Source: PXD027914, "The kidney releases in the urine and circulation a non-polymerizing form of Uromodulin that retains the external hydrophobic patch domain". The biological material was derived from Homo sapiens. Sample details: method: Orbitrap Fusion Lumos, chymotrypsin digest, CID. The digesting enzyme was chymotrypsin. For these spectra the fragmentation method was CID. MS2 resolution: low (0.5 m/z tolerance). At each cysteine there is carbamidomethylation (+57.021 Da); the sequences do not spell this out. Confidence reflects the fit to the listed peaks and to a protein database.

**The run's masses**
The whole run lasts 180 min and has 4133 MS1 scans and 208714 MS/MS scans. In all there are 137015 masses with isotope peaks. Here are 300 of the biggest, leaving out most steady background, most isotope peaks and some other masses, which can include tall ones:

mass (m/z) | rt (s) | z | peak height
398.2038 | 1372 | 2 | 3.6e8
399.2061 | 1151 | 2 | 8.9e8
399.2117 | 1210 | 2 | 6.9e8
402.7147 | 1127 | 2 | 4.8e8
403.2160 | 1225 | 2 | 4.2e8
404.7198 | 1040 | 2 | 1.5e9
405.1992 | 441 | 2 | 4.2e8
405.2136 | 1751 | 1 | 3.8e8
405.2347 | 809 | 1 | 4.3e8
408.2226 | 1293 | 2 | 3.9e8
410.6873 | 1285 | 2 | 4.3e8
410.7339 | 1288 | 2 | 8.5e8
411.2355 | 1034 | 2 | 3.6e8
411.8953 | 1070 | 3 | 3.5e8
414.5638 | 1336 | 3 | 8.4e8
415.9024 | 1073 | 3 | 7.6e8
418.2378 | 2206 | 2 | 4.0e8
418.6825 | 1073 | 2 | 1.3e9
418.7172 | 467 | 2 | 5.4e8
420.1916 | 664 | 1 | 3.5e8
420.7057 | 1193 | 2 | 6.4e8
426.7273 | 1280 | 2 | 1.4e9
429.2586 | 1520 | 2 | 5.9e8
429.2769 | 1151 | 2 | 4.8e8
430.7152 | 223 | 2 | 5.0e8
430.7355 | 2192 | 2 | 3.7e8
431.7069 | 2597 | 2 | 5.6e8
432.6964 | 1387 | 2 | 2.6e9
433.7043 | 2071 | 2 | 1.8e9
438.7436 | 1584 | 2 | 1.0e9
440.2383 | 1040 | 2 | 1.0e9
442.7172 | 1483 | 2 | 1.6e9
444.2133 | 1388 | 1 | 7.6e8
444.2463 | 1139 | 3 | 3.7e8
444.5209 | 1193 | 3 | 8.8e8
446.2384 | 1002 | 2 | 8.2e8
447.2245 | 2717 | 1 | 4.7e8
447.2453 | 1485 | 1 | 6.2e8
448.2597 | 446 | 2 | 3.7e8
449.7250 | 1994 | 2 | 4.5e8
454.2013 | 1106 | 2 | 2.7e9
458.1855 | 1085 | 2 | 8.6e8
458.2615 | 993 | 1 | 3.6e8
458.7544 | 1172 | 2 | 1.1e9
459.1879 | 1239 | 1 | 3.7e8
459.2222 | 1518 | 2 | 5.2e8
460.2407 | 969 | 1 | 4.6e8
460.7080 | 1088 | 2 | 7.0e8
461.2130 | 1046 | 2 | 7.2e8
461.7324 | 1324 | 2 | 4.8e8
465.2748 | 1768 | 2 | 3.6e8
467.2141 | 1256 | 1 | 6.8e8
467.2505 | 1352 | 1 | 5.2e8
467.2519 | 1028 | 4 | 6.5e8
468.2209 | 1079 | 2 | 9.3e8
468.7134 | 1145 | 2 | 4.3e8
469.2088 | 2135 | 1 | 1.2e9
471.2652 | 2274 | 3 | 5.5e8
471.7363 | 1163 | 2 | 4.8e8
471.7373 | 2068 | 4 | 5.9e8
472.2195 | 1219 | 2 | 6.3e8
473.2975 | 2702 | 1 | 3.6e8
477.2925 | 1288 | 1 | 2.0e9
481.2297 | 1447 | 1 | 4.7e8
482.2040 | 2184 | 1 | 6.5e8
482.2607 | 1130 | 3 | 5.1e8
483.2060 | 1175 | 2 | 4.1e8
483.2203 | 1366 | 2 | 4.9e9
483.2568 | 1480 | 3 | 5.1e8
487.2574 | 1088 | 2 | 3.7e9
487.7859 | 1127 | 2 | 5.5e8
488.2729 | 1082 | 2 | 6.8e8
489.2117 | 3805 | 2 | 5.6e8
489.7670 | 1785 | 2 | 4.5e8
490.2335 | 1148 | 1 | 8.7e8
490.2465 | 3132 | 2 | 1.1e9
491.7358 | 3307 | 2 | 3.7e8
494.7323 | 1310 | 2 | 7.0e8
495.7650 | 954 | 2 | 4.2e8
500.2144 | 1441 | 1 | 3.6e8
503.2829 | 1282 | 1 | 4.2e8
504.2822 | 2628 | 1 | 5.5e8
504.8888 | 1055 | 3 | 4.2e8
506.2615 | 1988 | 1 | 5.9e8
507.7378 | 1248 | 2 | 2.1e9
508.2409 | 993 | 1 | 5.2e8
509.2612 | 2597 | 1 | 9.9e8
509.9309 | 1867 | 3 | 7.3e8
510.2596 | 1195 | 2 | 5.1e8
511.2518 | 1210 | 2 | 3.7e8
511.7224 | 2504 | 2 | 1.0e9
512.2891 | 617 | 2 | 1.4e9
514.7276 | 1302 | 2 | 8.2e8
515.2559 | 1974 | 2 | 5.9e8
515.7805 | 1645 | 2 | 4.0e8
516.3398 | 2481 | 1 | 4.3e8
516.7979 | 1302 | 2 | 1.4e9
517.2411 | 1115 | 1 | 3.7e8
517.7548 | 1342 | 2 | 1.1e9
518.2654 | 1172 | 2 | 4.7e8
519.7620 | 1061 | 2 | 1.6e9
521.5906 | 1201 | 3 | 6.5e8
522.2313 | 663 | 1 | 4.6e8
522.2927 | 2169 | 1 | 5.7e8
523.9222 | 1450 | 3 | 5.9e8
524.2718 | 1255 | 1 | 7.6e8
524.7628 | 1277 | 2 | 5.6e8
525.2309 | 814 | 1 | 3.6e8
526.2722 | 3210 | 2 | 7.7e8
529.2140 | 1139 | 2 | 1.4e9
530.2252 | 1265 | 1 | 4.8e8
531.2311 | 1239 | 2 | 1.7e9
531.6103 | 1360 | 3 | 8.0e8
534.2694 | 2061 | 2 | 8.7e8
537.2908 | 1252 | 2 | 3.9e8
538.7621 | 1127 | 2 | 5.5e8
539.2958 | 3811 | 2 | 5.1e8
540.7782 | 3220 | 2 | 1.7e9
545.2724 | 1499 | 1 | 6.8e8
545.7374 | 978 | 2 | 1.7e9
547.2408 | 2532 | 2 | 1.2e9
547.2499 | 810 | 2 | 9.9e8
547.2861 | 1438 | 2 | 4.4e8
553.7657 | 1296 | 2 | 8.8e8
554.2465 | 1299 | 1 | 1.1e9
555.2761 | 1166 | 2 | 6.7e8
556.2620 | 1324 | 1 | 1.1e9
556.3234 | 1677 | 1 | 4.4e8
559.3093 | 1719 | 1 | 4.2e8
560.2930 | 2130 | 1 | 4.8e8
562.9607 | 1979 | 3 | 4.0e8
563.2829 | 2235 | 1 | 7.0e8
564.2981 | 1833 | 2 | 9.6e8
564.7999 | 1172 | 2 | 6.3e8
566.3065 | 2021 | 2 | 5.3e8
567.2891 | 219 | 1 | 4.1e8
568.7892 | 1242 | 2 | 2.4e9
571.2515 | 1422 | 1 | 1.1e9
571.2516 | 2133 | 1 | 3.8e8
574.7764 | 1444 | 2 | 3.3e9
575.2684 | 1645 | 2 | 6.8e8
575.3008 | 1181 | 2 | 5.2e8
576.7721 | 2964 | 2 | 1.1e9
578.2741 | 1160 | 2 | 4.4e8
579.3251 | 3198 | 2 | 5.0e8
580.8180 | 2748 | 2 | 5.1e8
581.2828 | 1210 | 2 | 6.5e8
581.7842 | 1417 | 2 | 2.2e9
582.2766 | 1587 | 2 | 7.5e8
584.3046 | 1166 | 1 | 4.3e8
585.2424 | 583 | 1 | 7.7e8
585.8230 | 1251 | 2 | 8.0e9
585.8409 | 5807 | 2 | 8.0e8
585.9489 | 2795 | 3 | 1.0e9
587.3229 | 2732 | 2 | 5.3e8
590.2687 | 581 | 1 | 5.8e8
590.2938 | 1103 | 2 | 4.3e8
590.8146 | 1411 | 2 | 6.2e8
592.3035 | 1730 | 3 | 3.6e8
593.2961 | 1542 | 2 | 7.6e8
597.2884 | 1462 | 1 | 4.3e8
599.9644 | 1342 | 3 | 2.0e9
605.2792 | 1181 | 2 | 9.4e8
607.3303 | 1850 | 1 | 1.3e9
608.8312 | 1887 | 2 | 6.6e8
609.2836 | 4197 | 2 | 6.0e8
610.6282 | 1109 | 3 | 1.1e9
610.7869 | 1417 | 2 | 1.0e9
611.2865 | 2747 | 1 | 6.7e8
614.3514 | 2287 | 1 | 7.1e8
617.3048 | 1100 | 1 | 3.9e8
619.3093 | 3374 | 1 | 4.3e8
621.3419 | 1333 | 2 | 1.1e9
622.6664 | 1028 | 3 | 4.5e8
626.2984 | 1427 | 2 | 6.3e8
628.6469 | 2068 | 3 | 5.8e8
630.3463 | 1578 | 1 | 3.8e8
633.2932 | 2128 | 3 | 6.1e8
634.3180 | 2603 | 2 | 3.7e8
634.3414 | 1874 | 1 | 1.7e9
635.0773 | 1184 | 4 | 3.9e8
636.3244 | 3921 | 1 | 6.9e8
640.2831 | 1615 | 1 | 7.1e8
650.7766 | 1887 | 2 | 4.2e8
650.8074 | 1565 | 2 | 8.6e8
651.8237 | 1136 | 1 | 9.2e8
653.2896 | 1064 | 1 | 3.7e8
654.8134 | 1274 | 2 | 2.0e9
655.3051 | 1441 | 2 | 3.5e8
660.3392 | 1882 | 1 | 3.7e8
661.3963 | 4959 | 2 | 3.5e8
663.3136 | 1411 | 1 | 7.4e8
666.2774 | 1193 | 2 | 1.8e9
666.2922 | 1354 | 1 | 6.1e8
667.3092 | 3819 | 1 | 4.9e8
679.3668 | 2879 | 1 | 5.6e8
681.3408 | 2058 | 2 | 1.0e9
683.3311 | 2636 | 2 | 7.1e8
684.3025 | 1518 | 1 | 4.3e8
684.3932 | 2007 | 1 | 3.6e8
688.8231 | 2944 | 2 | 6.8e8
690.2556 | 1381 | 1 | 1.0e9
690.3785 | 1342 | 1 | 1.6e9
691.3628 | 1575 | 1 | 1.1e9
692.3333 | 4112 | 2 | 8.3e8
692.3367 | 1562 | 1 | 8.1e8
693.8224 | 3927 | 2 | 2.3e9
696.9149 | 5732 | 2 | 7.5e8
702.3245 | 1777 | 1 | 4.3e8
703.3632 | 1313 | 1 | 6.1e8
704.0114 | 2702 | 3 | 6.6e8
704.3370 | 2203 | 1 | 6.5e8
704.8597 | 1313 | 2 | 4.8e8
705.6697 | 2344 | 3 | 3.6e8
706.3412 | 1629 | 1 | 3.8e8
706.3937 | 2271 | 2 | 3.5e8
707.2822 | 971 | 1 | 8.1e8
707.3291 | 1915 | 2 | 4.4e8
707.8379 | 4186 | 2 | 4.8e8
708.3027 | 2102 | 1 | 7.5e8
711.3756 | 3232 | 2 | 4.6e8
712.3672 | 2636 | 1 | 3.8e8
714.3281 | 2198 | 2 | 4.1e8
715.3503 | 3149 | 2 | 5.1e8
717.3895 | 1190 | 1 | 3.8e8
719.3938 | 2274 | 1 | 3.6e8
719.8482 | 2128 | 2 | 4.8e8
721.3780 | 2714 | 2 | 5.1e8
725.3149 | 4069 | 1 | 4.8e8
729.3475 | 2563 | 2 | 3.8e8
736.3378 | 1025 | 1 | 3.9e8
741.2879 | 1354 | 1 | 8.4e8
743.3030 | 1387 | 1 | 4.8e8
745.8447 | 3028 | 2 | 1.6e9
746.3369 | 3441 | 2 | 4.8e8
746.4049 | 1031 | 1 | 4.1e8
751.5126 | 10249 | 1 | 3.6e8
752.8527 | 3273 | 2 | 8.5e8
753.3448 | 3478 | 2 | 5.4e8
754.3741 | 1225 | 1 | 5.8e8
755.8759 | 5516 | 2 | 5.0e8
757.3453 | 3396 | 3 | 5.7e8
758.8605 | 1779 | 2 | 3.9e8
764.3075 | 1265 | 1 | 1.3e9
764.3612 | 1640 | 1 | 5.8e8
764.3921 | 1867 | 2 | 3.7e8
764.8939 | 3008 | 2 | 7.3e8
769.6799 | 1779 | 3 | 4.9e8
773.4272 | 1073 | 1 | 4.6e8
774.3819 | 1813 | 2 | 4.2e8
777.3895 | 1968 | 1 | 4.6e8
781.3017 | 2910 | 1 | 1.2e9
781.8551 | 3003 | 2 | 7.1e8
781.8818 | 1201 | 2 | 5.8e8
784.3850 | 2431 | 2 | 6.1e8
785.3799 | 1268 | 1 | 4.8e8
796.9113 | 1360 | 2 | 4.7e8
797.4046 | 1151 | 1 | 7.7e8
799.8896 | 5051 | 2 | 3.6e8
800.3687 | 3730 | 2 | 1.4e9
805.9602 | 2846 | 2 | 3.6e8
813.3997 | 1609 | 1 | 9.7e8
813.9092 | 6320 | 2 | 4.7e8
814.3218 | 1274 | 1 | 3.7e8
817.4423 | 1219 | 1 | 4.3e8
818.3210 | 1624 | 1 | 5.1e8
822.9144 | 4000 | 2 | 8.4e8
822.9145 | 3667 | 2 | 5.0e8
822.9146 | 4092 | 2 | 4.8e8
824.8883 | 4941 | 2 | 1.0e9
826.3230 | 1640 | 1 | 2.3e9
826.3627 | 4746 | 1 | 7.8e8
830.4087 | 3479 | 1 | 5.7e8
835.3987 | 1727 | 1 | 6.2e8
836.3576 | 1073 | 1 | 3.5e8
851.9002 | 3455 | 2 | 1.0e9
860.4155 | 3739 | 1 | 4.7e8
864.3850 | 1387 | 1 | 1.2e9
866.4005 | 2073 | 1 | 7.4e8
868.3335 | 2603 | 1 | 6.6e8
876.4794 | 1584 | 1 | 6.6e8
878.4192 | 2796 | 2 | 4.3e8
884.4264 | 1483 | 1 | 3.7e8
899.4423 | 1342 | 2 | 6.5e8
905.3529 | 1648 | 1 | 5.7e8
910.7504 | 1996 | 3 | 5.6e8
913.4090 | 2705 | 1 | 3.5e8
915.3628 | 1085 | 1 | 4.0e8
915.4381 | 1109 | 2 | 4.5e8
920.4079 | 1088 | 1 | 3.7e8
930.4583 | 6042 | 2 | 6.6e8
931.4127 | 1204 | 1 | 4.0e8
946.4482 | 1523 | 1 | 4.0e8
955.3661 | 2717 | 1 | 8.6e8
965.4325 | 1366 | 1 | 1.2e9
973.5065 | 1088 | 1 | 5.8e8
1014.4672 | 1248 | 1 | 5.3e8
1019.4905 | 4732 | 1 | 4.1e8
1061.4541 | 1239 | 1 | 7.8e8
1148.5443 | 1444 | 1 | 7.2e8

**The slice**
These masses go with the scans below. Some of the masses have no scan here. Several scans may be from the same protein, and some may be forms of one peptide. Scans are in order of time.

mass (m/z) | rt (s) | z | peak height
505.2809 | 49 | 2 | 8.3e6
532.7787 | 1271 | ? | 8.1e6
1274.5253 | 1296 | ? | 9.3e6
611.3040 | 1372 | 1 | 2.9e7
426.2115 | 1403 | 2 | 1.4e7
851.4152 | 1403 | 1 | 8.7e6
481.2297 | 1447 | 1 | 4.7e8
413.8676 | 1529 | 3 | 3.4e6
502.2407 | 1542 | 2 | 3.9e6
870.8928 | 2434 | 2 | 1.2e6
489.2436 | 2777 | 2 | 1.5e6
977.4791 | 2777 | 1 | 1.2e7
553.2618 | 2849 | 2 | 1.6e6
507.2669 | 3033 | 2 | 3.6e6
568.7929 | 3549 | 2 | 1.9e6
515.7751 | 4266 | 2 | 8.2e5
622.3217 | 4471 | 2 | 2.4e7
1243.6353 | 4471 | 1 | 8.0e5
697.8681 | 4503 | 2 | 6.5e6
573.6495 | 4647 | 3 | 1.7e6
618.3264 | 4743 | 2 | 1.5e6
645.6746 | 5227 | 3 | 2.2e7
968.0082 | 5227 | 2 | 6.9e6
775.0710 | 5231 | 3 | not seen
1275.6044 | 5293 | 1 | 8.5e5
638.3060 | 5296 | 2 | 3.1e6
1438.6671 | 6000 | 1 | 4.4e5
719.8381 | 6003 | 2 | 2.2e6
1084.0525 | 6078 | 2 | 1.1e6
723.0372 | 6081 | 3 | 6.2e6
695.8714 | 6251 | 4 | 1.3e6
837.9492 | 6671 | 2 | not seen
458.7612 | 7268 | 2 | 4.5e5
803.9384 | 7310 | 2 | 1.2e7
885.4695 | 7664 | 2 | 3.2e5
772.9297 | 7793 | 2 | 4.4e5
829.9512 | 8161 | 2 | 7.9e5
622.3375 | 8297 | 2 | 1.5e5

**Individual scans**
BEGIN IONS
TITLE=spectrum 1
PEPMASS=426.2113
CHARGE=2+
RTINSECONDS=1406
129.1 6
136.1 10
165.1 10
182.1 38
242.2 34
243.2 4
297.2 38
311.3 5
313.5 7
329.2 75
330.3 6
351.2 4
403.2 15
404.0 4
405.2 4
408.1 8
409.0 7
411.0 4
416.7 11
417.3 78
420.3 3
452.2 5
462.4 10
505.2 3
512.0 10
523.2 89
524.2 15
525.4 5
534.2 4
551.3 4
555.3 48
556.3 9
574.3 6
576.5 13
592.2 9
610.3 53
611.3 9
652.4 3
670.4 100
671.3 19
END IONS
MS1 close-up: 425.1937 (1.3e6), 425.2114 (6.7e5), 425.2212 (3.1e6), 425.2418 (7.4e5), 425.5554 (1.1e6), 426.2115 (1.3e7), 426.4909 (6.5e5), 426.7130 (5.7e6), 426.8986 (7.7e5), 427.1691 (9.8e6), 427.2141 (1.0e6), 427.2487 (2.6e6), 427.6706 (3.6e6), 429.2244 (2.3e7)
Rank 1: KLSPEDY
Est. probability: 98%
Peak identities: 182.1 [y1]; 297.2 [y2]; 523.2 [y4]; 610.3 [y5]; 242.2 [b2]; 329.2 [b3]; 555.3 [b5]; 670.4 [b6]; 165.1 [y1-17]; 505.2 [y4-18]; 592.2 [y5-18]; 311.3 [b3-18]; 652.4 [b6-18]; 417.3 [parent-18^2]; 136.1 [immonium Y]; 524.2 [y4 isotope]; 556.3 [b5 isotope]; 611.3 [y5 isotope]; 671.3 [b6 isotope]

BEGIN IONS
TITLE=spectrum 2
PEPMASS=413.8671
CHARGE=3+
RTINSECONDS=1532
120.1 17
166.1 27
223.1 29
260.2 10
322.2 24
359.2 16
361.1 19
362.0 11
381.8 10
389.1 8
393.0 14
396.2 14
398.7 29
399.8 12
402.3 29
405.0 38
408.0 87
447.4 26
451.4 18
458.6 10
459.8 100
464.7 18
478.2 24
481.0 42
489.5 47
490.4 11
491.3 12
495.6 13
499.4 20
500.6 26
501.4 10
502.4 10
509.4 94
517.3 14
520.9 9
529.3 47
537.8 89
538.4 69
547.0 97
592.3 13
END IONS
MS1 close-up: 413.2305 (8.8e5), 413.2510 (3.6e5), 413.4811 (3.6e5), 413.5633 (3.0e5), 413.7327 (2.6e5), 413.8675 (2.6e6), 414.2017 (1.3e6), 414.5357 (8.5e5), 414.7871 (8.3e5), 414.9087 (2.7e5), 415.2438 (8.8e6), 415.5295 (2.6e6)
Rank 1: FDRDNNRVGF
Est. probability: 99%
Peak identities: 166.1 [y1]; 223.1 [y2]; 322.2 [y3]; 478.2 [y4]; 592.3 [y5]; 489.5 [y8^2]; 547.0 [y9^2]; 381.8 [b6^2]; 459.8 [b7^2]; 509.4 [b8^2]; 537.8 [b9^2]; 408.0 [parent-18^3]; 120.1 [immonium F]

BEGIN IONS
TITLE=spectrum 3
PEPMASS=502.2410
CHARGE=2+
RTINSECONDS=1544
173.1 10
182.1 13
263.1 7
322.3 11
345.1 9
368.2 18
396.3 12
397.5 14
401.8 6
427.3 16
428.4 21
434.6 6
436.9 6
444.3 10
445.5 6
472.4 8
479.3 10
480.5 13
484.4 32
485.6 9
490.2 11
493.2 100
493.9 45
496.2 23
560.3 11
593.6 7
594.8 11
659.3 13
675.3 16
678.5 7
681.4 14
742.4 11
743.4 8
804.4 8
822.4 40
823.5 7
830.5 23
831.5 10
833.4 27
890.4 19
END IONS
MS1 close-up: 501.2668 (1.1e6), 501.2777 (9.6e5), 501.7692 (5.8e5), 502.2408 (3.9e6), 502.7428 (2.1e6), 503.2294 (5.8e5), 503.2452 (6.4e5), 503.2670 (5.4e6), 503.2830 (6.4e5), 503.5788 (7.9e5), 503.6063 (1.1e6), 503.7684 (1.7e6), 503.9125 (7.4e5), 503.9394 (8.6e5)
Rank 1: LGGTDSKYY
Est. probability: 99%
Peak identities: 182.1 [y1]; 345.1 [y2]; 560.3 [y4]; 675.3 [y5]; 833.4 [y7]; 890.4 [y8]; 444.3 [b5]; 659.3 [b7]; 822.4 [b8]; 436.9 [y8-18^2]; 804.4 [b8-18]; 493.2 [parent-18^2]; 823.5 [b8 isotope]

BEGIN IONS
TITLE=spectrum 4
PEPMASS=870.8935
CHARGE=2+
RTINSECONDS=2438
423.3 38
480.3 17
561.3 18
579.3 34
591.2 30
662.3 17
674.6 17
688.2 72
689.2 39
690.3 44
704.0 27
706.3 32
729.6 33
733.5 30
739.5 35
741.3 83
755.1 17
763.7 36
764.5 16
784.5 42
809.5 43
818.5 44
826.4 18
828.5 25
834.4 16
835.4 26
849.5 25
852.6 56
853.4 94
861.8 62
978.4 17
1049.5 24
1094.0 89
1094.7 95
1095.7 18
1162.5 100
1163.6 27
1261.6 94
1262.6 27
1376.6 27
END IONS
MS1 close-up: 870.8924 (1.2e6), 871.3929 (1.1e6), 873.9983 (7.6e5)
Rank 1: TLCKEGCEAIVDTGTS
Est. probability: 99%
Peak identities: 480.3 [y5]; 579.3 [y6]; 849.5 [b7]; 978.4 [b8]; 1049.5 [b9]; 1162.5 [b10]; 1261.6 [b11]; 1376.6 [b12]; 739.5 [b13^2]; 818.5 [b15^2]; 561.3 [y6-18]; 755.1 [y14-18^2]; 861.8 [parent-18^2]; 1163.6 [b10 isotope]; 1262.6 [b11 isotope]

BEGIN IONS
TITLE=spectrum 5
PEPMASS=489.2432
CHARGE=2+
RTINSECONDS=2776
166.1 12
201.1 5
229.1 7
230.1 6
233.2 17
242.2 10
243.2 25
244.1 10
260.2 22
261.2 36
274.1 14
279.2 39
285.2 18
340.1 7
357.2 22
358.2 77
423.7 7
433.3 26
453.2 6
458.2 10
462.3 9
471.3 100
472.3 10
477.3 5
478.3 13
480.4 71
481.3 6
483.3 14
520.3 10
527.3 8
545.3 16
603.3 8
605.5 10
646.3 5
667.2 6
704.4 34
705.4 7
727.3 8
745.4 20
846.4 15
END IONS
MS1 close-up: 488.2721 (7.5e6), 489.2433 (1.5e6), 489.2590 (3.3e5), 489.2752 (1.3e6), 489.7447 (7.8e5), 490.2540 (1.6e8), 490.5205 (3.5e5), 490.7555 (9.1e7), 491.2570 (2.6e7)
Rank 1: GDTPSSTVTL
Est. probability: 99%
Peak identities: 233.2 [y2]; 433.3 [y4]; 520.3 [y5]; 704.4 [y7]; 274.1 [b3]; 458.2 [b5]; 545.3 [b6]; 646.3 [b7]; 745.4 [b8]; 846.4 [b9]; 527.3 [b6-18]; 727.3 [b8-18]; 480.4 [parent-18^2]; 705.4 [y7 isotope]

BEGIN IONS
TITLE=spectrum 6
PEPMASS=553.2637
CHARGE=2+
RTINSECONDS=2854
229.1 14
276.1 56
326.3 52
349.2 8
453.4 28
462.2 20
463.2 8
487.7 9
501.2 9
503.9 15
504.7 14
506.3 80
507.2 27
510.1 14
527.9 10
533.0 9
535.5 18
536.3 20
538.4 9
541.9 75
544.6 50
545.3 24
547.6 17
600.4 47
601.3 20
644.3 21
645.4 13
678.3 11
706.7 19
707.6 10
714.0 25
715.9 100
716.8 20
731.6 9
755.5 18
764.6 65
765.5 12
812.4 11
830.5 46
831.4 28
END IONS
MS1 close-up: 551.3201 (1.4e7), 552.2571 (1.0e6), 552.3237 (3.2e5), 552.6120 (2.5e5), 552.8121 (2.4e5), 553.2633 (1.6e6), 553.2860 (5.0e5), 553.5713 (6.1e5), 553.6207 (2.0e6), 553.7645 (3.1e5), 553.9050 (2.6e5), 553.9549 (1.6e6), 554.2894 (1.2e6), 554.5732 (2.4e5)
Rank 1: LSQDTVSVPC
Est. probability: 90%
Peak identities: 276.1 [y2]; 462.2 [y4]; 545.3 [b5]; 644.3 [b6]; 830.5 [b8]; 812.4 [b8-18]; 544.6 [parent-18^2]; 463.2 [y4 isotope]; 831.4 [b8 isotope]

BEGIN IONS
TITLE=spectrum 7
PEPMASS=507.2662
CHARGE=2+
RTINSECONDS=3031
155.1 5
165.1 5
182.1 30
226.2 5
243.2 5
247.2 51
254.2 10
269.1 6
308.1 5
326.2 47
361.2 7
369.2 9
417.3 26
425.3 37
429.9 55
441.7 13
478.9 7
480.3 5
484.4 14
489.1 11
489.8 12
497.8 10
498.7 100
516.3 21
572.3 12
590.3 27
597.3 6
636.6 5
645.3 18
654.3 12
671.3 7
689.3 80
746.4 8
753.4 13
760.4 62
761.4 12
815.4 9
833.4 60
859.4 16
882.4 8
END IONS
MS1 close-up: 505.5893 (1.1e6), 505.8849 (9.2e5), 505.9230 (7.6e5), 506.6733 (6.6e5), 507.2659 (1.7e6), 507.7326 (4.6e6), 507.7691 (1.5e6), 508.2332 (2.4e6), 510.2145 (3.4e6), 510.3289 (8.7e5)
Rank 1: GPVDEVREL
Est. probability: 99%
Peak identities: 417.3 [y3]; 516.3 [y4]; 645.3 [y5]; 760.4 [y6]; 859.4 [y7]; 478.9 [y8^2]; 155.1 [b2]; 254.2 [b3]; 369.2 [b4]; 597.3 [b6]; 753.4 [b7]; 882.4 [b8]; 441.7 [b8^2]; 243.2 [y2-18]; 480.3 [b5-18]; 226.2 [a3]; 498.7 [parent-18^2]; 761.4 [y6 isotope]

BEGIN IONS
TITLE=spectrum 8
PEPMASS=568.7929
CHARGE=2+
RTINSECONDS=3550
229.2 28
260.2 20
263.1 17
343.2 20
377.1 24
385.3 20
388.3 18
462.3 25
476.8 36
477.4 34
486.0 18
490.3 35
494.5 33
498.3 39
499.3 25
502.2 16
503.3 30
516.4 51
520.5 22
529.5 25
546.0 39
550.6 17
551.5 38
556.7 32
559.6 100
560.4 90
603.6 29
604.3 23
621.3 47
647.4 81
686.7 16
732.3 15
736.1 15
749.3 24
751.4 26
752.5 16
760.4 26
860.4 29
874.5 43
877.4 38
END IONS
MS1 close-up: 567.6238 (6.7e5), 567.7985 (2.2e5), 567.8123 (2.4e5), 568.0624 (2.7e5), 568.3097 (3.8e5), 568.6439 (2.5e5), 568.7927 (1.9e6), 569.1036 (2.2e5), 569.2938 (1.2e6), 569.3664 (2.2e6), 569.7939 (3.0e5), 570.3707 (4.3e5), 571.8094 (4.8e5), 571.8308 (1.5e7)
Rank 1: FDNLMQQKL
Est. probability: 99%
Peak identities: 260.2 [y2]; 388.3 [y3]; 516.4 [y4]; 647.4 [y5]; 760.4 [y6]; 874.5 [y7]; 263.1 [b2]; 377.1 [b3]; 490.3 [b4]; 621.3 [b5]; 749.3 [b6]; 877.4 [b7]; 503.3 [b8^2]; 732.3 [b6-17]; 860.4 [b7-17]; 559.6 [parent-18^2]

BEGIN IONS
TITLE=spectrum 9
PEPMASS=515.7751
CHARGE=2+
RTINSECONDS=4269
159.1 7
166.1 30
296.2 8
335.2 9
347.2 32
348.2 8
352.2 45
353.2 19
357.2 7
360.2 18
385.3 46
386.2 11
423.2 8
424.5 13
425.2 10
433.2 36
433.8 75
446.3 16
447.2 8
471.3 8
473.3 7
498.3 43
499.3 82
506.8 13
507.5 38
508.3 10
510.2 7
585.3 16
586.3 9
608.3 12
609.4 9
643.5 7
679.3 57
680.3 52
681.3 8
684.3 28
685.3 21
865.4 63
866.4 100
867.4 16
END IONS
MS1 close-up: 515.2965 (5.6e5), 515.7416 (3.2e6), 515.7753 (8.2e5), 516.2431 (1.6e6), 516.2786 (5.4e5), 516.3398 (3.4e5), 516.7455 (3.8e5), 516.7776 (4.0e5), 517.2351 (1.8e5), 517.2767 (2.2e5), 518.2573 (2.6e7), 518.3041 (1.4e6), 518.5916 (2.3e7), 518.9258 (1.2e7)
Rank 1: LDQVEVASGL
Est. probability: 35%
Peak identities: 347.2 [y4]; 446.3 [y5]; 357.2 [b3]; 585.3 [b5]; 684.3 [b6]; 506.8 [parent-18^2]

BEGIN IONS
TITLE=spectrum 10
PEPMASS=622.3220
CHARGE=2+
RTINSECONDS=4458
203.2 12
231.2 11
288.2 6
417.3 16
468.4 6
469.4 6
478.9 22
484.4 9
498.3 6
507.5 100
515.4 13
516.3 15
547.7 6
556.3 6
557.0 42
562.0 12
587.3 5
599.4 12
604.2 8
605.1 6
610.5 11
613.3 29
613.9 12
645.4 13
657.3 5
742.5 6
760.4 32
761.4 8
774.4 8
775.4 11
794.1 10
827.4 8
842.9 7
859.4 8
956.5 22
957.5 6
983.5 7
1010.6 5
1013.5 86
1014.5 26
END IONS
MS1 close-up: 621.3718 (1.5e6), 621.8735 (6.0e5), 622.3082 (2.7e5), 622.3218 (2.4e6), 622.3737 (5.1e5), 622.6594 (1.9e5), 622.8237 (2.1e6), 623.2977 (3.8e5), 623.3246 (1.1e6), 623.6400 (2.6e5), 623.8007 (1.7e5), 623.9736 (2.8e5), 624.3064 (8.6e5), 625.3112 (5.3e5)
Relative to scan 7, the neutral mass is about 230.11 Da heavier. Shared peaks include scan 7's y3, y4, y5, y6, y7 and y8^2. Moved by the same mass: scan 7's b3 to 484.4 (b5 here), b4 to 599.4 (b6 here), b6 to 827.4 (b8 here), b7 to 983.5 (b9 here).
Rank 1: MVGPVDEVREL
Est. probability: 99%
Peak identities: 417.3 [y3]; 516.3 [y4]; 645.4 [y5]; 760.4 [y6]; 859.4 [y7]; 956.5 [y8]; 478.9 [y8^2]; 1013.5 [y9]; 507.5 [y9^2]; 231.2 [b2]; 288.2 [b3]; 484.4 [b5]; 599.4 [b6]; 827.4 [b8]; 983.5 [b9]; 742.5 [y6-18]; 203.2 [a2]; 557.0 [y10^2 or b10^2]; 613.3 [parent-18^2]; 761.4 [y6 isotope]; 957.5 [y8 isotope]; 1014.5 [y9 isotope]

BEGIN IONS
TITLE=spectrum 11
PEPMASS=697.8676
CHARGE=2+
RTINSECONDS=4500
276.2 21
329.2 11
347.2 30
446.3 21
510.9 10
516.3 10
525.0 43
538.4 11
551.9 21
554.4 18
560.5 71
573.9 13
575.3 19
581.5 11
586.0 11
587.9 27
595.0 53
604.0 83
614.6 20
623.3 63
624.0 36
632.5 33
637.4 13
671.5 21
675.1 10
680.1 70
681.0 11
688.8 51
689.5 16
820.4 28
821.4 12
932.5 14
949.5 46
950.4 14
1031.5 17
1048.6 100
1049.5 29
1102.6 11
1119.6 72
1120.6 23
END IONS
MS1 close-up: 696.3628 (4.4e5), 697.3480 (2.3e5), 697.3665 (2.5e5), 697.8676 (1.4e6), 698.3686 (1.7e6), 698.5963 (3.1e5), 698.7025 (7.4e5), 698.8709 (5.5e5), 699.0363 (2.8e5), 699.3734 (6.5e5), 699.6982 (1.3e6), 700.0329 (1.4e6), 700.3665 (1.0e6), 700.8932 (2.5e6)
Rank 1: QVHLDQVEVASGL
Est. probability: 99%
Peak identities: 276.2 [y3]; 347.2 [y4]; 446.3 [y5]; 820.4 [b7]; 949.5 [b8]; 1048.6 [b9]; 525.0 [b9^2]; 1119.6 [b10]; 560.5 [b10^2]; 604.0 [b11^2]; 632.5 [b12^2]; 329.2 [y4-18]; 932.5 [b8-17]; 1031.5 [b9-17]; 1102.6 [b10-17]; 575.3 [y6 or b5-18]; 688.8 [parent-18^2]; 821.4 [b7 isotope]; 950.4 [b8 isotope]; 1049.5 [b9 isotope]; 1120.6 [b10 isotope]

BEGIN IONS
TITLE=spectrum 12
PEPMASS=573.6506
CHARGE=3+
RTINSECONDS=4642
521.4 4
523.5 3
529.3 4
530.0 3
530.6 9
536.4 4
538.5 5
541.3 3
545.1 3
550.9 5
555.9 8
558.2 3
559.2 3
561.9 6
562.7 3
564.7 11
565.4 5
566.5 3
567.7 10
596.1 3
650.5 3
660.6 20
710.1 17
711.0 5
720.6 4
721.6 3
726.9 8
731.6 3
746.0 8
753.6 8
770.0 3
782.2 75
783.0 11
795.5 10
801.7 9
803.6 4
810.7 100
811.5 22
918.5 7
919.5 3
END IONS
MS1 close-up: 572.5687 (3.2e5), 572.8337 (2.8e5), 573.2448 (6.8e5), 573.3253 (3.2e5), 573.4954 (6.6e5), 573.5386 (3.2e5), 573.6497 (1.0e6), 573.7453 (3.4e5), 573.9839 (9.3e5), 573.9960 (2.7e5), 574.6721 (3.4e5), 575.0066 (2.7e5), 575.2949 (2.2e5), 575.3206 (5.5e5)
Rank 1: VGGSVEDLIAKGPVSKY
Est. probability: 99%
Peak identities: 650.5 [y6]; 538.5 [y10^2]; 660.6 [y12^2]; 710.1 [y13^2]; 753.6 [y14^2]; 782.2 [y15^2]; 810.7 [y16^2]; 567.7 [parent-18^3]

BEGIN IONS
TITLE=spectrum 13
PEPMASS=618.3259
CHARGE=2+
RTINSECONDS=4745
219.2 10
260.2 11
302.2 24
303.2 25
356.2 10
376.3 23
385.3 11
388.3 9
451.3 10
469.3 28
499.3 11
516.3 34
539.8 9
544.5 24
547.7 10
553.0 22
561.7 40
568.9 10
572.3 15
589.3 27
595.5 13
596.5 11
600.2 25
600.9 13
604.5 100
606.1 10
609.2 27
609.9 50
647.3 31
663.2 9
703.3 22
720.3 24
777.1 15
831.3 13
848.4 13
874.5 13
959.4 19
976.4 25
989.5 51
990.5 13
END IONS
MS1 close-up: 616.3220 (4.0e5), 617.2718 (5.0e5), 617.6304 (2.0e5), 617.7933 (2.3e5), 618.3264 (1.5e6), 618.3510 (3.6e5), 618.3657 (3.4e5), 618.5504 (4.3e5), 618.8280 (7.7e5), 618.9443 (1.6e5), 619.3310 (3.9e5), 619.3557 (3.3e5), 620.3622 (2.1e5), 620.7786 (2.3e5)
Against scan 8, the neutral mass is about 99.07 Da heavier. The peaks in common include that scan's y2, y3, y4, y5 and y7. Moved by the same mass, divided by the ion's charge: scan 8's b4 to 589.3 (b5 here), b5 to 720.3 (b6 here), b6 to 848.4 (b7 here), b7 to 976.4 (b8 here), b8^2 to 553.0 (b9^2 here).
Rank 1: VFDNLMQQKL
Est. probability: 99%
Peak identities: 260.2 [y2]; 388.3 [y3]; 516.3 [y4]; 647.3 [y5]; 874.5 [y7]; 989.5 [y8]; 568.9 [y9^2]; 589.3 [b5]; 720.3 [b6]; 848.4 [b7]; 976.4 [b8]; 553.0 [b9^2]; 499.3 [y4-17]; 572.3 [b5-17]; 703.3 [b6-17]; 831.3 [b7-17]; 959.4 [b8-17]; 219.2 [a2]; 609.2 [parent-18^2]; 990.5 [y8 isotope]

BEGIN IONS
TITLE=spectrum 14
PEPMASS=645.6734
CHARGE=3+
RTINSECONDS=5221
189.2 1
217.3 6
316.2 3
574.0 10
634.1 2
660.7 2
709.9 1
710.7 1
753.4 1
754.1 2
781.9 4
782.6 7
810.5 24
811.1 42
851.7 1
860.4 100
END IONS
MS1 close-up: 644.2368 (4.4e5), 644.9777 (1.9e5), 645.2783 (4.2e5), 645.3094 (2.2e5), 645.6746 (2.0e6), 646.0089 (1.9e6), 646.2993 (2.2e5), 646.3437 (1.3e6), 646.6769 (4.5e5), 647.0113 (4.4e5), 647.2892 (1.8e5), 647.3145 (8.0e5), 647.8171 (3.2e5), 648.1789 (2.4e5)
Rank 1: SEVGGSVEDLIAKGPVSKY
Est. probability: 90%
Peak identities: 781.9 [y15^2]; 810.5 [y16^2]; 574.0 [y17^3]; 217.3 [b2]; 316.2 [b3]; 860.4 [b9 or y17^2]

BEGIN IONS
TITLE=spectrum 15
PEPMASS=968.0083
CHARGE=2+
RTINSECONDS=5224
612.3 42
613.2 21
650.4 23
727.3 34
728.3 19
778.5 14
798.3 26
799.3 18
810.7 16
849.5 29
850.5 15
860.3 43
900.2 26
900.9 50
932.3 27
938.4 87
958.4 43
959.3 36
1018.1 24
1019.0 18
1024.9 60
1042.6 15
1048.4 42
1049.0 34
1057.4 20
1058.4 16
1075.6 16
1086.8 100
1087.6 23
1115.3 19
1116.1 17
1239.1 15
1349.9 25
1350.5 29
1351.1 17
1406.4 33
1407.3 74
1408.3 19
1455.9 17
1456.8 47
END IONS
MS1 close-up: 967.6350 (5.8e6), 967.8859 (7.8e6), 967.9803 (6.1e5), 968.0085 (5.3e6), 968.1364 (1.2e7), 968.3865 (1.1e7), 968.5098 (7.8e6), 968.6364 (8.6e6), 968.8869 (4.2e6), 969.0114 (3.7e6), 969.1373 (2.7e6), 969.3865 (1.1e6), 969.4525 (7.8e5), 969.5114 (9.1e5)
Rank 1: SEVGGSVEDLIAKGPVSKY
Est. probability: 80%
Peak identities: 650.4 [y6]; 778.5 [y7]; 849.5 [y8]; 1075.6 [y10]; 810.7 [y16^2]; 860.3 [b9]; 727.3 [b8-18]; 728.3 [b8-18 isotope]; 850.5 [y8 isotope]

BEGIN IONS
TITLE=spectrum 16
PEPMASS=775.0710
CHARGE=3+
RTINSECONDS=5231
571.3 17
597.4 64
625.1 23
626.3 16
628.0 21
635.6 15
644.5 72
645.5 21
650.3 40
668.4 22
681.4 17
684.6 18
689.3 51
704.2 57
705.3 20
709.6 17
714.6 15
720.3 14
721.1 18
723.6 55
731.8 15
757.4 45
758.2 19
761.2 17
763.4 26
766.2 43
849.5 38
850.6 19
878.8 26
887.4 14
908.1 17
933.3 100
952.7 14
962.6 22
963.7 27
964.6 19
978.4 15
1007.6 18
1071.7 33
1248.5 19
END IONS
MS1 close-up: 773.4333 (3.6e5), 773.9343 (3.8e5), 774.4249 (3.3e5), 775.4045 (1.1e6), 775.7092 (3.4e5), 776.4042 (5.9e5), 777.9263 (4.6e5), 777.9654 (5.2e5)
Rank 1: RTMSEVGGSVEDLIAKGPVSKY
Est. probability: 90%
Peak identities: 650.3 [y6]; 849.5 [y8]; 962.6 [y9]; 689.3 [y20^3]; 704.2 [b6]; 761.2 [b7]; 1248.5 [b12]; 625.1 [b12^2]; 681.4 [b13^2]; 1007.6 [b20^2]; 1071.7 [b21^2]; 887.4 [b9-18]; 705.3 [b6 isotope]; 850.6 [y8 isotope]

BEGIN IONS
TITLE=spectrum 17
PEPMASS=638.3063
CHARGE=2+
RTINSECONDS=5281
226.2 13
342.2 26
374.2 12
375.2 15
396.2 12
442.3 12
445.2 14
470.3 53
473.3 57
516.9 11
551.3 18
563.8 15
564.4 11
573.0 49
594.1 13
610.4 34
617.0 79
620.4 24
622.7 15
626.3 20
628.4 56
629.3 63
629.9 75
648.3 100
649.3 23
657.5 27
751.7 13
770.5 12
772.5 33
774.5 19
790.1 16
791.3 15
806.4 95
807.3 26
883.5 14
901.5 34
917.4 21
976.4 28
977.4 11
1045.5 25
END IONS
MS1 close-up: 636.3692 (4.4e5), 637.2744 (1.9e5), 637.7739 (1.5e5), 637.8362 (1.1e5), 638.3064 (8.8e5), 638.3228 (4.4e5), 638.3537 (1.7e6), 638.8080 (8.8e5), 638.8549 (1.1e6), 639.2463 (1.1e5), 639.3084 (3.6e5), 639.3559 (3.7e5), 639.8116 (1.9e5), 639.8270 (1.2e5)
Rank 1: GEIGIGTPPQCF
Est. probability: 90%
Peak identities: 551.3 [y4]; 648.3 [y5]; 806.4 [y7]; 976.4 [y9]; 470.3 [b5]; 628.4 [b7]; 610.4 [b7-18]; 442.3 [a5]; 629.3 [parent-18^2]; 649.3 [y5 isotope]; 807.3 [y7 isotope]; 977.4 [y9 isotope]

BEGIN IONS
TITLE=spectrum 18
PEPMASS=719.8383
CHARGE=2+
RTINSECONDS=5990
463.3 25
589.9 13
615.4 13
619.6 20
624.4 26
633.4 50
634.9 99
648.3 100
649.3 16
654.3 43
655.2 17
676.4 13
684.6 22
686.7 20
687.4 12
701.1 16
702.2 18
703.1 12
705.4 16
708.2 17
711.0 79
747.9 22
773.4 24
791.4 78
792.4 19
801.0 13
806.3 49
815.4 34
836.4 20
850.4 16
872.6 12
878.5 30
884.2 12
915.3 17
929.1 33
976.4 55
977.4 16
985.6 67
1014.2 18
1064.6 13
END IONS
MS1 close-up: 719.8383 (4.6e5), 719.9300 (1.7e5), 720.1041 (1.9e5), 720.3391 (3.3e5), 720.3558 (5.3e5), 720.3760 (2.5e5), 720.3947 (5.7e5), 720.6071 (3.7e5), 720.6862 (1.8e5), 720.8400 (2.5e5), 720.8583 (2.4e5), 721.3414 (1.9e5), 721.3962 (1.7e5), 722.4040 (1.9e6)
Against scan 17, this peptide measures about 163.06 Da heavier. Recurring here: that scan's y5, y7 and y9. Moved by the same mass: scan 17's b5 to 633.4 (b6 here), b7 to 791.4 (b8 here).
Rank 1: YGEIGIGTPPQCF
Est. probability: 90%
Peak identities: 648.3 [y5]; 806.3 [y7]; 976.4 [y9]; 463.3 [b4]; 633.4 [b6]; 791.4 [b8]; 985.6 [b10]; 615.4 [b6-18]; 773.4 [b8-18]; 711.0 [parent-18^2]; 649.3 [y5 isotope]; 792.4 [b8 isotope]; 977.4 [y9 isotope]

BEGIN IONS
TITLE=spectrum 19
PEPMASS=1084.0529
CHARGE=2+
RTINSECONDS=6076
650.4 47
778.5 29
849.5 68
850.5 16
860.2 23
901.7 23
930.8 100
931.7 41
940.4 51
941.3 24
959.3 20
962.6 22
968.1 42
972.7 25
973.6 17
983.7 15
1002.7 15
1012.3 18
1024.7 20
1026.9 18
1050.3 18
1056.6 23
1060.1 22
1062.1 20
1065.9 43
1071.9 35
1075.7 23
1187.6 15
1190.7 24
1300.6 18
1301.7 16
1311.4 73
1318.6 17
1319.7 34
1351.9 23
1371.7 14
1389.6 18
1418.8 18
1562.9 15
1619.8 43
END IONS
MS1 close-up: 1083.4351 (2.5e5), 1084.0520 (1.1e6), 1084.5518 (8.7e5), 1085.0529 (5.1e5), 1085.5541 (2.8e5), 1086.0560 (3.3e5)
Relative to scan 16, the neutral mass is about 156.10 Da lighter. Recurring here: scan 16's y6, y8 and y9.
Rank 1: TMSEVGGSVEDLIAKGPVSKY
Est. probability: 99%
Peak identities: 650.4 [y6]; 778.5 [y7]; 849.5 [y8]; 962.6 [y9]; 1075.7 [y10]; 1190.7 [y11]; 1319.7 [y12]; 1418.8 [y13]; 1562.9 [y15]; 1619.8 [y16]; 860.2 [y17^2]; 968.1 [y19^2]; 1318.6 [b13]; 1389.6 [b14]; 1024.7 [y20-18^2]; 1187.6 [b12-18]; 1300.6 [b13-18]; 1371.7 [b14-18]; 850.5 [y8 isotope]

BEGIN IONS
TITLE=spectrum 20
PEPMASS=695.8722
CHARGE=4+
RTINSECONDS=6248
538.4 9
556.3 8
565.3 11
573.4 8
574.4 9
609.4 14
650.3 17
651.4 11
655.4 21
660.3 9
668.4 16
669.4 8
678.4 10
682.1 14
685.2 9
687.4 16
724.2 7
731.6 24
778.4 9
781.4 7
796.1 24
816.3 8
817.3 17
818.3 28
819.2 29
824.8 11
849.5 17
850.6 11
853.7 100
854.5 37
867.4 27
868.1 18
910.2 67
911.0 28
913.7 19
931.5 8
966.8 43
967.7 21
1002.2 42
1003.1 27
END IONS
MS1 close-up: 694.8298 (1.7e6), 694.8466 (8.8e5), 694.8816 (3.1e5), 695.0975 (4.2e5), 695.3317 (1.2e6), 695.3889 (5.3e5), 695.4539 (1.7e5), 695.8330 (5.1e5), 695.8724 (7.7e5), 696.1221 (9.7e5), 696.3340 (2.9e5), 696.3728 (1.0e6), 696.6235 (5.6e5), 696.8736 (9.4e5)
Relative to scan 16, the neutral mass is about 457.27 Da heavier. Recurring here: that scan's y6 and y8. Shifted by that mass, divided by the ion's charge: scan 16's b12^2 to 853.7 (b16^2 here), b13^2 to 910.2 (b17^2 here).
Rank 1: TSIRRTMSEVGGSVEDLIAKGPVSKY
Est. probability: 99%
Peak identities: 650.3 [y6]; 778.4 [y7]; 849.5 [y8]; 682.1 [b13^2]; 731.6 [b14^2]; 796.1 [b15^2]; 853.7 [b16^2]; 910.2 [b17^2]; 966.8 [b18^2]; 1002.2 [b19^2]; 850.6 [y8 isotope]

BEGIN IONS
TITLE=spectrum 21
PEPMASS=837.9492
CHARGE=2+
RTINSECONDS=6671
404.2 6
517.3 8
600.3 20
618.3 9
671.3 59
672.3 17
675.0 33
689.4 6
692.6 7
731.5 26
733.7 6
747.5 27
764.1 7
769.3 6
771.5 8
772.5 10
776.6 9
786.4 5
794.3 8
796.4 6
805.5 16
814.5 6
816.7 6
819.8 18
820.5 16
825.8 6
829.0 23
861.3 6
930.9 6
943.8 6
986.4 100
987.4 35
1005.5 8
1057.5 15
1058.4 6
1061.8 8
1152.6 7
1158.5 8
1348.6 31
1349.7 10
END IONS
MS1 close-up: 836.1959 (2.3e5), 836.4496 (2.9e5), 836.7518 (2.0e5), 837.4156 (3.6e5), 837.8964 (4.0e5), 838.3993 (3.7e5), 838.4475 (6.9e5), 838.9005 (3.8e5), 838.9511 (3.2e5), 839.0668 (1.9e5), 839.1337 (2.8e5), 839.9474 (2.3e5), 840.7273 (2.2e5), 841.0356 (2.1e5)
Rank 1: NVLPVFDNLM[+15.9949]QQKL
Est. probability: 90%
Peak identities: 776.6 [y6]; 1005.5 [y8]; 1152.6 [y9]; 1348.6 [y11]; 675.0 [y11^2]; 731.5 [y12^2]; 829.0 [parent-18^2]; 1349.7 [y11 isotope]

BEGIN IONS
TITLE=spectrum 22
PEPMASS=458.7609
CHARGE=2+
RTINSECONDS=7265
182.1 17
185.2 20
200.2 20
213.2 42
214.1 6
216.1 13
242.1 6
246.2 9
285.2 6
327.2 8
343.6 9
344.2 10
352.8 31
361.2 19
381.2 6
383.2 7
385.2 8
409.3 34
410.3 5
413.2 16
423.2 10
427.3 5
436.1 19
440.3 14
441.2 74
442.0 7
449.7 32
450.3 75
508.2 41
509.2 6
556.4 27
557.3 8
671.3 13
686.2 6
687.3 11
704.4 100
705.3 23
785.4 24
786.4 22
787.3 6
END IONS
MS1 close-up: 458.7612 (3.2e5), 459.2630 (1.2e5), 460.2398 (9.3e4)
Rank 1: VLPVFDNL
Est. probability: 99%
Peak identities: 246.2 [y2]; 361.2 [y3]; 508.2 [y4]; 704.4 [y6]; 213.2 [b2]; 409.3 [b4]; 556.4 [b5]; 671.3 [b6]; 785.4 [b7]; 686.2 [y6-18]; 687.3 [y6-17]; 185.2 [a2]; 381.2 [a4]; 449.7 [parent-18^2]; 410.3 [b4 isotope]; 509.2 [y4 isotope]; 557.3 [b5 isotope]; 705.3 [y6 isotope]

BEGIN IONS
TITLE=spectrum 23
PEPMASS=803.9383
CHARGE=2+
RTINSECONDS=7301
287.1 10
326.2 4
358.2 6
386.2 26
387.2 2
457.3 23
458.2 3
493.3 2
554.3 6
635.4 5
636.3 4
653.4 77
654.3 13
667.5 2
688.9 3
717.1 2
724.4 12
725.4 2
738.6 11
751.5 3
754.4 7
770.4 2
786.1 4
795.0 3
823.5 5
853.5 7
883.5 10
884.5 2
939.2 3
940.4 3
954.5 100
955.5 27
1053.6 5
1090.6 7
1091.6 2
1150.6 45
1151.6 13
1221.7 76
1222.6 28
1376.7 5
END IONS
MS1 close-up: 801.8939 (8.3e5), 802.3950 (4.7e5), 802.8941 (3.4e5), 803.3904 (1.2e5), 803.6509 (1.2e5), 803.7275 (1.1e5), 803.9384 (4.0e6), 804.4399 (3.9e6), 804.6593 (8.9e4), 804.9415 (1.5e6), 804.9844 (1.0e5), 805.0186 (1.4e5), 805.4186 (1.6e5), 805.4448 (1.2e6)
Rank 1: SQAVPAVTEGPIPEVL
Est. probability: 99%
Peak identities: 457.3 [y4]; 667.5 [y6]; 724.4 [y7]; 853.5 [y8]; 954.5 [y9]; 1053.6 [y10]; 1221.7 [y12]; 287.1 [b3]; 386.2 [b4]; 554.3 [b6]; 653.4 [b7]; 754.4 [b8]; 883.5 [b9]; 940.4 [b10]; 1150.6 [b12]; 1376.7 [b14]; 635.4 [b7-18]; 358.2 [a4]; 795.0 [parent-18^2]; 387.2 [b4 isotope]; 458.2 [y4 isotope]; 654.3 [b7 isotope]; 725.4 [y7 isotope]; 884.5 [b9 isotope]; 955.5 [y9 isotope]; 1151.6 [b12 isotope]; 1222.6 [y12 isotope]

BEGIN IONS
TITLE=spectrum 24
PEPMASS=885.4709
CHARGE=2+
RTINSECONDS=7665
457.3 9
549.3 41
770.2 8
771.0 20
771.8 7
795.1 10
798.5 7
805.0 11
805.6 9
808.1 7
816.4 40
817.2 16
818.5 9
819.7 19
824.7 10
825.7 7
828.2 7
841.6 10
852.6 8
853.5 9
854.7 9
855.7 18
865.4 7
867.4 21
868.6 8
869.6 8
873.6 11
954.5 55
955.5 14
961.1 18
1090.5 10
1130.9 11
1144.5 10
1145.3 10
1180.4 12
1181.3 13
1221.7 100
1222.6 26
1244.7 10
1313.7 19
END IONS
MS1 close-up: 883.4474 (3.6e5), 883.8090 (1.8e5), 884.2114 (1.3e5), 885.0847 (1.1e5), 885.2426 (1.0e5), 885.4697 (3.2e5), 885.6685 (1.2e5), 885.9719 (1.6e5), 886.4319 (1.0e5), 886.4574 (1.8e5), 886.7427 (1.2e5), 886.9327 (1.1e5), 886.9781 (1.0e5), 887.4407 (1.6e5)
Relative to scan 23, the neutral mass is about 163.07 Da heavier. The peaks in common include that scan's y4, y8, y9 and y12. Moved by the same mass: that scan's b4 to 549.3 (b5 here), b7 to 816.4 (b8 here), b12 to 1313.7 (b13 here).
Rank 1: YSQAVPAVTEGPIPEVL
Est. probability: 90%
Peak identities: 457.3 [y4]; 853.5 [y8]; 954.5 [y9]; 1221.7 [y12]; 549.3 [b5]; 816.4 [b8]; 1313.7 [b13]; 798.5 [b8-18]; 817.2 [b8 isotope]; 955.5 [y9 isotope]; 1222.6 [y12 isotope]

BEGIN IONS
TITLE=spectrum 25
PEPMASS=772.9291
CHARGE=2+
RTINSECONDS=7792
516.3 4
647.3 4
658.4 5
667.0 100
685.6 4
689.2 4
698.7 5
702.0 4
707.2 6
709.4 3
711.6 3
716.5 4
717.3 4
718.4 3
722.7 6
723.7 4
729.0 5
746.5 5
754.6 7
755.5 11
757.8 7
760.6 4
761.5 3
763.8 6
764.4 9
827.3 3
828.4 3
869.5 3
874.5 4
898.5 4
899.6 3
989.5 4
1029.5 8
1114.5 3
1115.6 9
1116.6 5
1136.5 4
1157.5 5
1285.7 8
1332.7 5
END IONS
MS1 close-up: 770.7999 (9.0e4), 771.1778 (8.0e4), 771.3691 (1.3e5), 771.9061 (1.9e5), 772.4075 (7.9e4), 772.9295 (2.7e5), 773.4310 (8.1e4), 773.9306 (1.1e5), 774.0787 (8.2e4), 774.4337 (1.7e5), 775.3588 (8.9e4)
Against scan 13, this peptide measures about 309.21 Da heavier. The peaks in common include that scan's y4, y5, y7 and y8. Moved by the same mass: that scan's b5 to 898.5 (b8 here), b6 to 1029.5 (b9 here), b7 to 1157.5 (b10 here), b8 to 1285.7 (b11 here).
Rank 1: VLPVFDNLMQQKL
Est. probability: 99%
Peak identities: 516.3 [y4]; 647.3 [y5]; 874.5 [y7]; 989.5 [y8]; 1136.5 [y9]; 1332.7 [y11]; 667.0 [y11^2]; 898.5 [b8]; 1029.5 [b9]; 1157.5 [b10]; 1285.7 [b11]; 899.6 [b8 isotope]

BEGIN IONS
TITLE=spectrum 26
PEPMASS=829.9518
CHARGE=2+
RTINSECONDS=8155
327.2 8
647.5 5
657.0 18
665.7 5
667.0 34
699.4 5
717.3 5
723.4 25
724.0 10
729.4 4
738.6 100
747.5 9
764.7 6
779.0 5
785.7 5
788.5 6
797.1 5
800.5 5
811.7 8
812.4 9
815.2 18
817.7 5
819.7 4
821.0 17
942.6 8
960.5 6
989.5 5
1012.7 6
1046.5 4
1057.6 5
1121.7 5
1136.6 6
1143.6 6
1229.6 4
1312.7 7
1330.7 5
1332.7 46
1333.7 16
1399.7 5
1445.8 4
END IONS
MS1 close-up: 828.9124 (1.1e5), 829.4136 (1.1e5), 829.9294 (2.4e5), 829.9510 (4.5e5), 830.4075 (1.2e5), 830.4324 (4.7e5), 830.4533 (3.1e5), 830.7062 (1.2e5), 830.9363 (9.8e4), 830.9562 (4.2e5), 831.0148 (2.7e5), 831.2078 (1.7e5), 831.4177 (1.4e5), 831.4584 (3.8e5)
Against scan 21, the neutral mass is about 15.99 Da lighter. Shifted by that mass, divided by the ion's charge: that scan's y8 to 989.5, y9 to 1136.6, y11 to 1332.7, y11^2 to 667.0, y12^2 to 723.4.
Rank 1: NVLPVFDNLMQQKL
Est. probability: 99%
Peak identities: 647.5 [y5]; 989.5 [y8]; 1136.6 [y9]; 1332.7 [y11]; 667.0 [y11^2]; 1445.8 [y12]; 723.4 [y12^2]; 327.2 [b3]; 1012.7 [b9]; 1143.6 [b10]; 1399.7 [b12]; 821.0 [parent-18^2]; 1333.7 [y11 isotope]

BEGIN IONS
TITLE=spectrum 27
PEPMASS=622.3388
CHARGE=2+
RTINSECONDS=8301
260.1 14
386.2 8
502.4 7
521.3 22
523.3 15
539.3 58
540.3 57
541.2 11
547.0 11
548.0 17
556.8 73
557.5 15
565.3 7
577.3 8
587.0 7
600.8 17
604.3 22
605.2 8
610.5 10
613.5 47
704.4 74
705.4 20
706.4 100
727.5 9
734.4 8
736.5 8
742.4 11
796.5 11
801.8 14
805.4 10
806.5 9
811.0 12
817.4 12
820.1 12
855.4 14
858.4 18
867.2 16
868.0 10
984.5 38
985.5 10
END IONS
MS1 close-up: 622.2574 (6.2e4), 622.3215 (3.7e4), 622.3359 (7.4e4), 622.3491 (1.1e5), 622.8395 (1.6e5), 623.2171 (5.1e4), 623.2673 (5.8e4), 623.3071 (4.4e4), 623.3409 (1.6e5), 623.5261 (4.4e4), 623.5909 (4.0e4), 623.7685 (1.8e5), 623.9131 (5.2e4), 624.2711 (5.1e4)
Rank 1: VNNVLPVFDNL
Est. probability: 80%
Peak identities: 704.4 [y6]; 817.4 [y7]; 736.5 [b7]; 523.3 [b5-17]; 613.5 [parent-18^2]; 705.4 [y6 isotope]

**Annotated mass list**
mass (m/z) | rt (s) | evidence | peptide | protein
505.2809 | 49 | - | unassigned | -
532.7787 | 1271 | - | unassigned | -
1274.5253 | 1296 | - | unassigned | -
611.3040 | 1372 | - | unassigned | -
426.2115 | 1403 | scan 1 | KLSPEDY | CTSD
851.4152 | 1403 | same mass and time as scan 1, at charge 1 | KLSPEDY | CTSD
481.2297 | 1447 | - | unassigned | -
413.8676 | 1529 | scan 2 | FDRDNNRVGF | CTSD
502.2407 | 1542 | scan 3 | LGGTDSKYY | CTSD
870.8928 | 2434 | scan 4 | TLCKEGCEAIVDTGTS | CTSD
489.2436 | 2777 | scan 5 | GDTPSSTVTL | -
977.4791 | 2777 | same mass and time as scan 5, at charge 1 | GDTPSSTVTL | -
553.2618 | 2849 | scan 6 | LSQDTVSVPC | CTSD
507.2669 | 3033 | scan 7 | GPVDEVREL | CTSD
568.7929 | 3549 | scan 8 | FDNLMQQKL | CTSD
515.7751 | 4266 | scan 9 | LDQVEVASGL (only a guess) | CTSD, if the peptide is right
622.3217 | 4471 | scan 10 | MVGPVDEVREL | CTSD
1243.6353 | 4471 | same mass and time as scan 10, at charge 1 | MVGPVDEVREL | CTSD
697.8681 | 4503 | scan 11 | QVHLDQVEVASGL | CTSD
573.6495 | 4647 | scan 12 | VGGSVEDLIAKGPVSKY | CTSD
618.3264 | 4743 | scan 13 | VFDNLMQQKL | CTSD
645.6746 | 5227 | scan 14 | SEVGGSVEDLIAKGPVSKY | CTSD
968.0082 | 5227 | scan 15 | SEVGGSVEDLIAKGPVSKY (uncertain) | CTSD, if the peptide is right
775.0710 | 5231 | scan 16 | RTMSEVGGSVEDLIAKGPVSKY | CTSD
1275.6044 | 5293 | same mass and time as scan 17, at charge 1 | GEIGIGTPPQCF | CTSD
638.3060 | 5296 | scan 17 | GEIGIGTPPQCF | CTSD
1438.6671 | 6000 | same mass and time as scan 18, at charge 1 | YGEIGIGTPPQCF | CTSD
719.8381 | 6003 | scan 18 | YGEIGIGTPPQCF | CTSD
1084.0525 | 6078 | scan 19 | TMSEVGGSVEDLIAKGPVSKY | CTSD
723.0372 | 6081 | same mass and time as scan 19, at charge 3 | TMSEVGGSVEDLIAKGPVSKY | CTSD
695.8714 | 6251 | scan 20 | TSIRRTMSEVGGSVEDLIAKGPVSKY | CTSD
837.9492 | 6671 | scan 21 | NVLPVFDNLM[+15.9949]QQKL | CTSD
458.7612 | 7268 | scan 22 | VLPVFDNL | CTSD
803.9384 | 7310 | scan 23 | SQAVPAVTEGPIPEVL | CTSD
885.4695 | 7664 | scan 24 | YSQAVPAVTEGPIPEVL | CTSD
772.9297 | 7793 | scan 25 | VLPVFDNLMQQKL | CTSD
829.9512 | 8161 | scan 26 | NVLPVFDNLMQQKL | CTSD
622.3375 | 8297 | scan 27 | VNNVLPVFDNL (uncertain) | CTSD, if the peptide is right

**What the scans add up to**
- Scans 1, 2, 3, 4, 6, 7, 8, 10, 11, 12, 13, 14, 16, 17, 18, 19, 20, 21, 22, 23, 24, 25 and 26: 22 peptides of Cathepsin D (CTSD, P07339). These scans cover residues 30-71, 80-92, 151-160, 210-223, 247-255, 271-299, 301-311, 348-354 and 397-406 of its 412 residues. Scans 9, 15 and 27 may belong here too.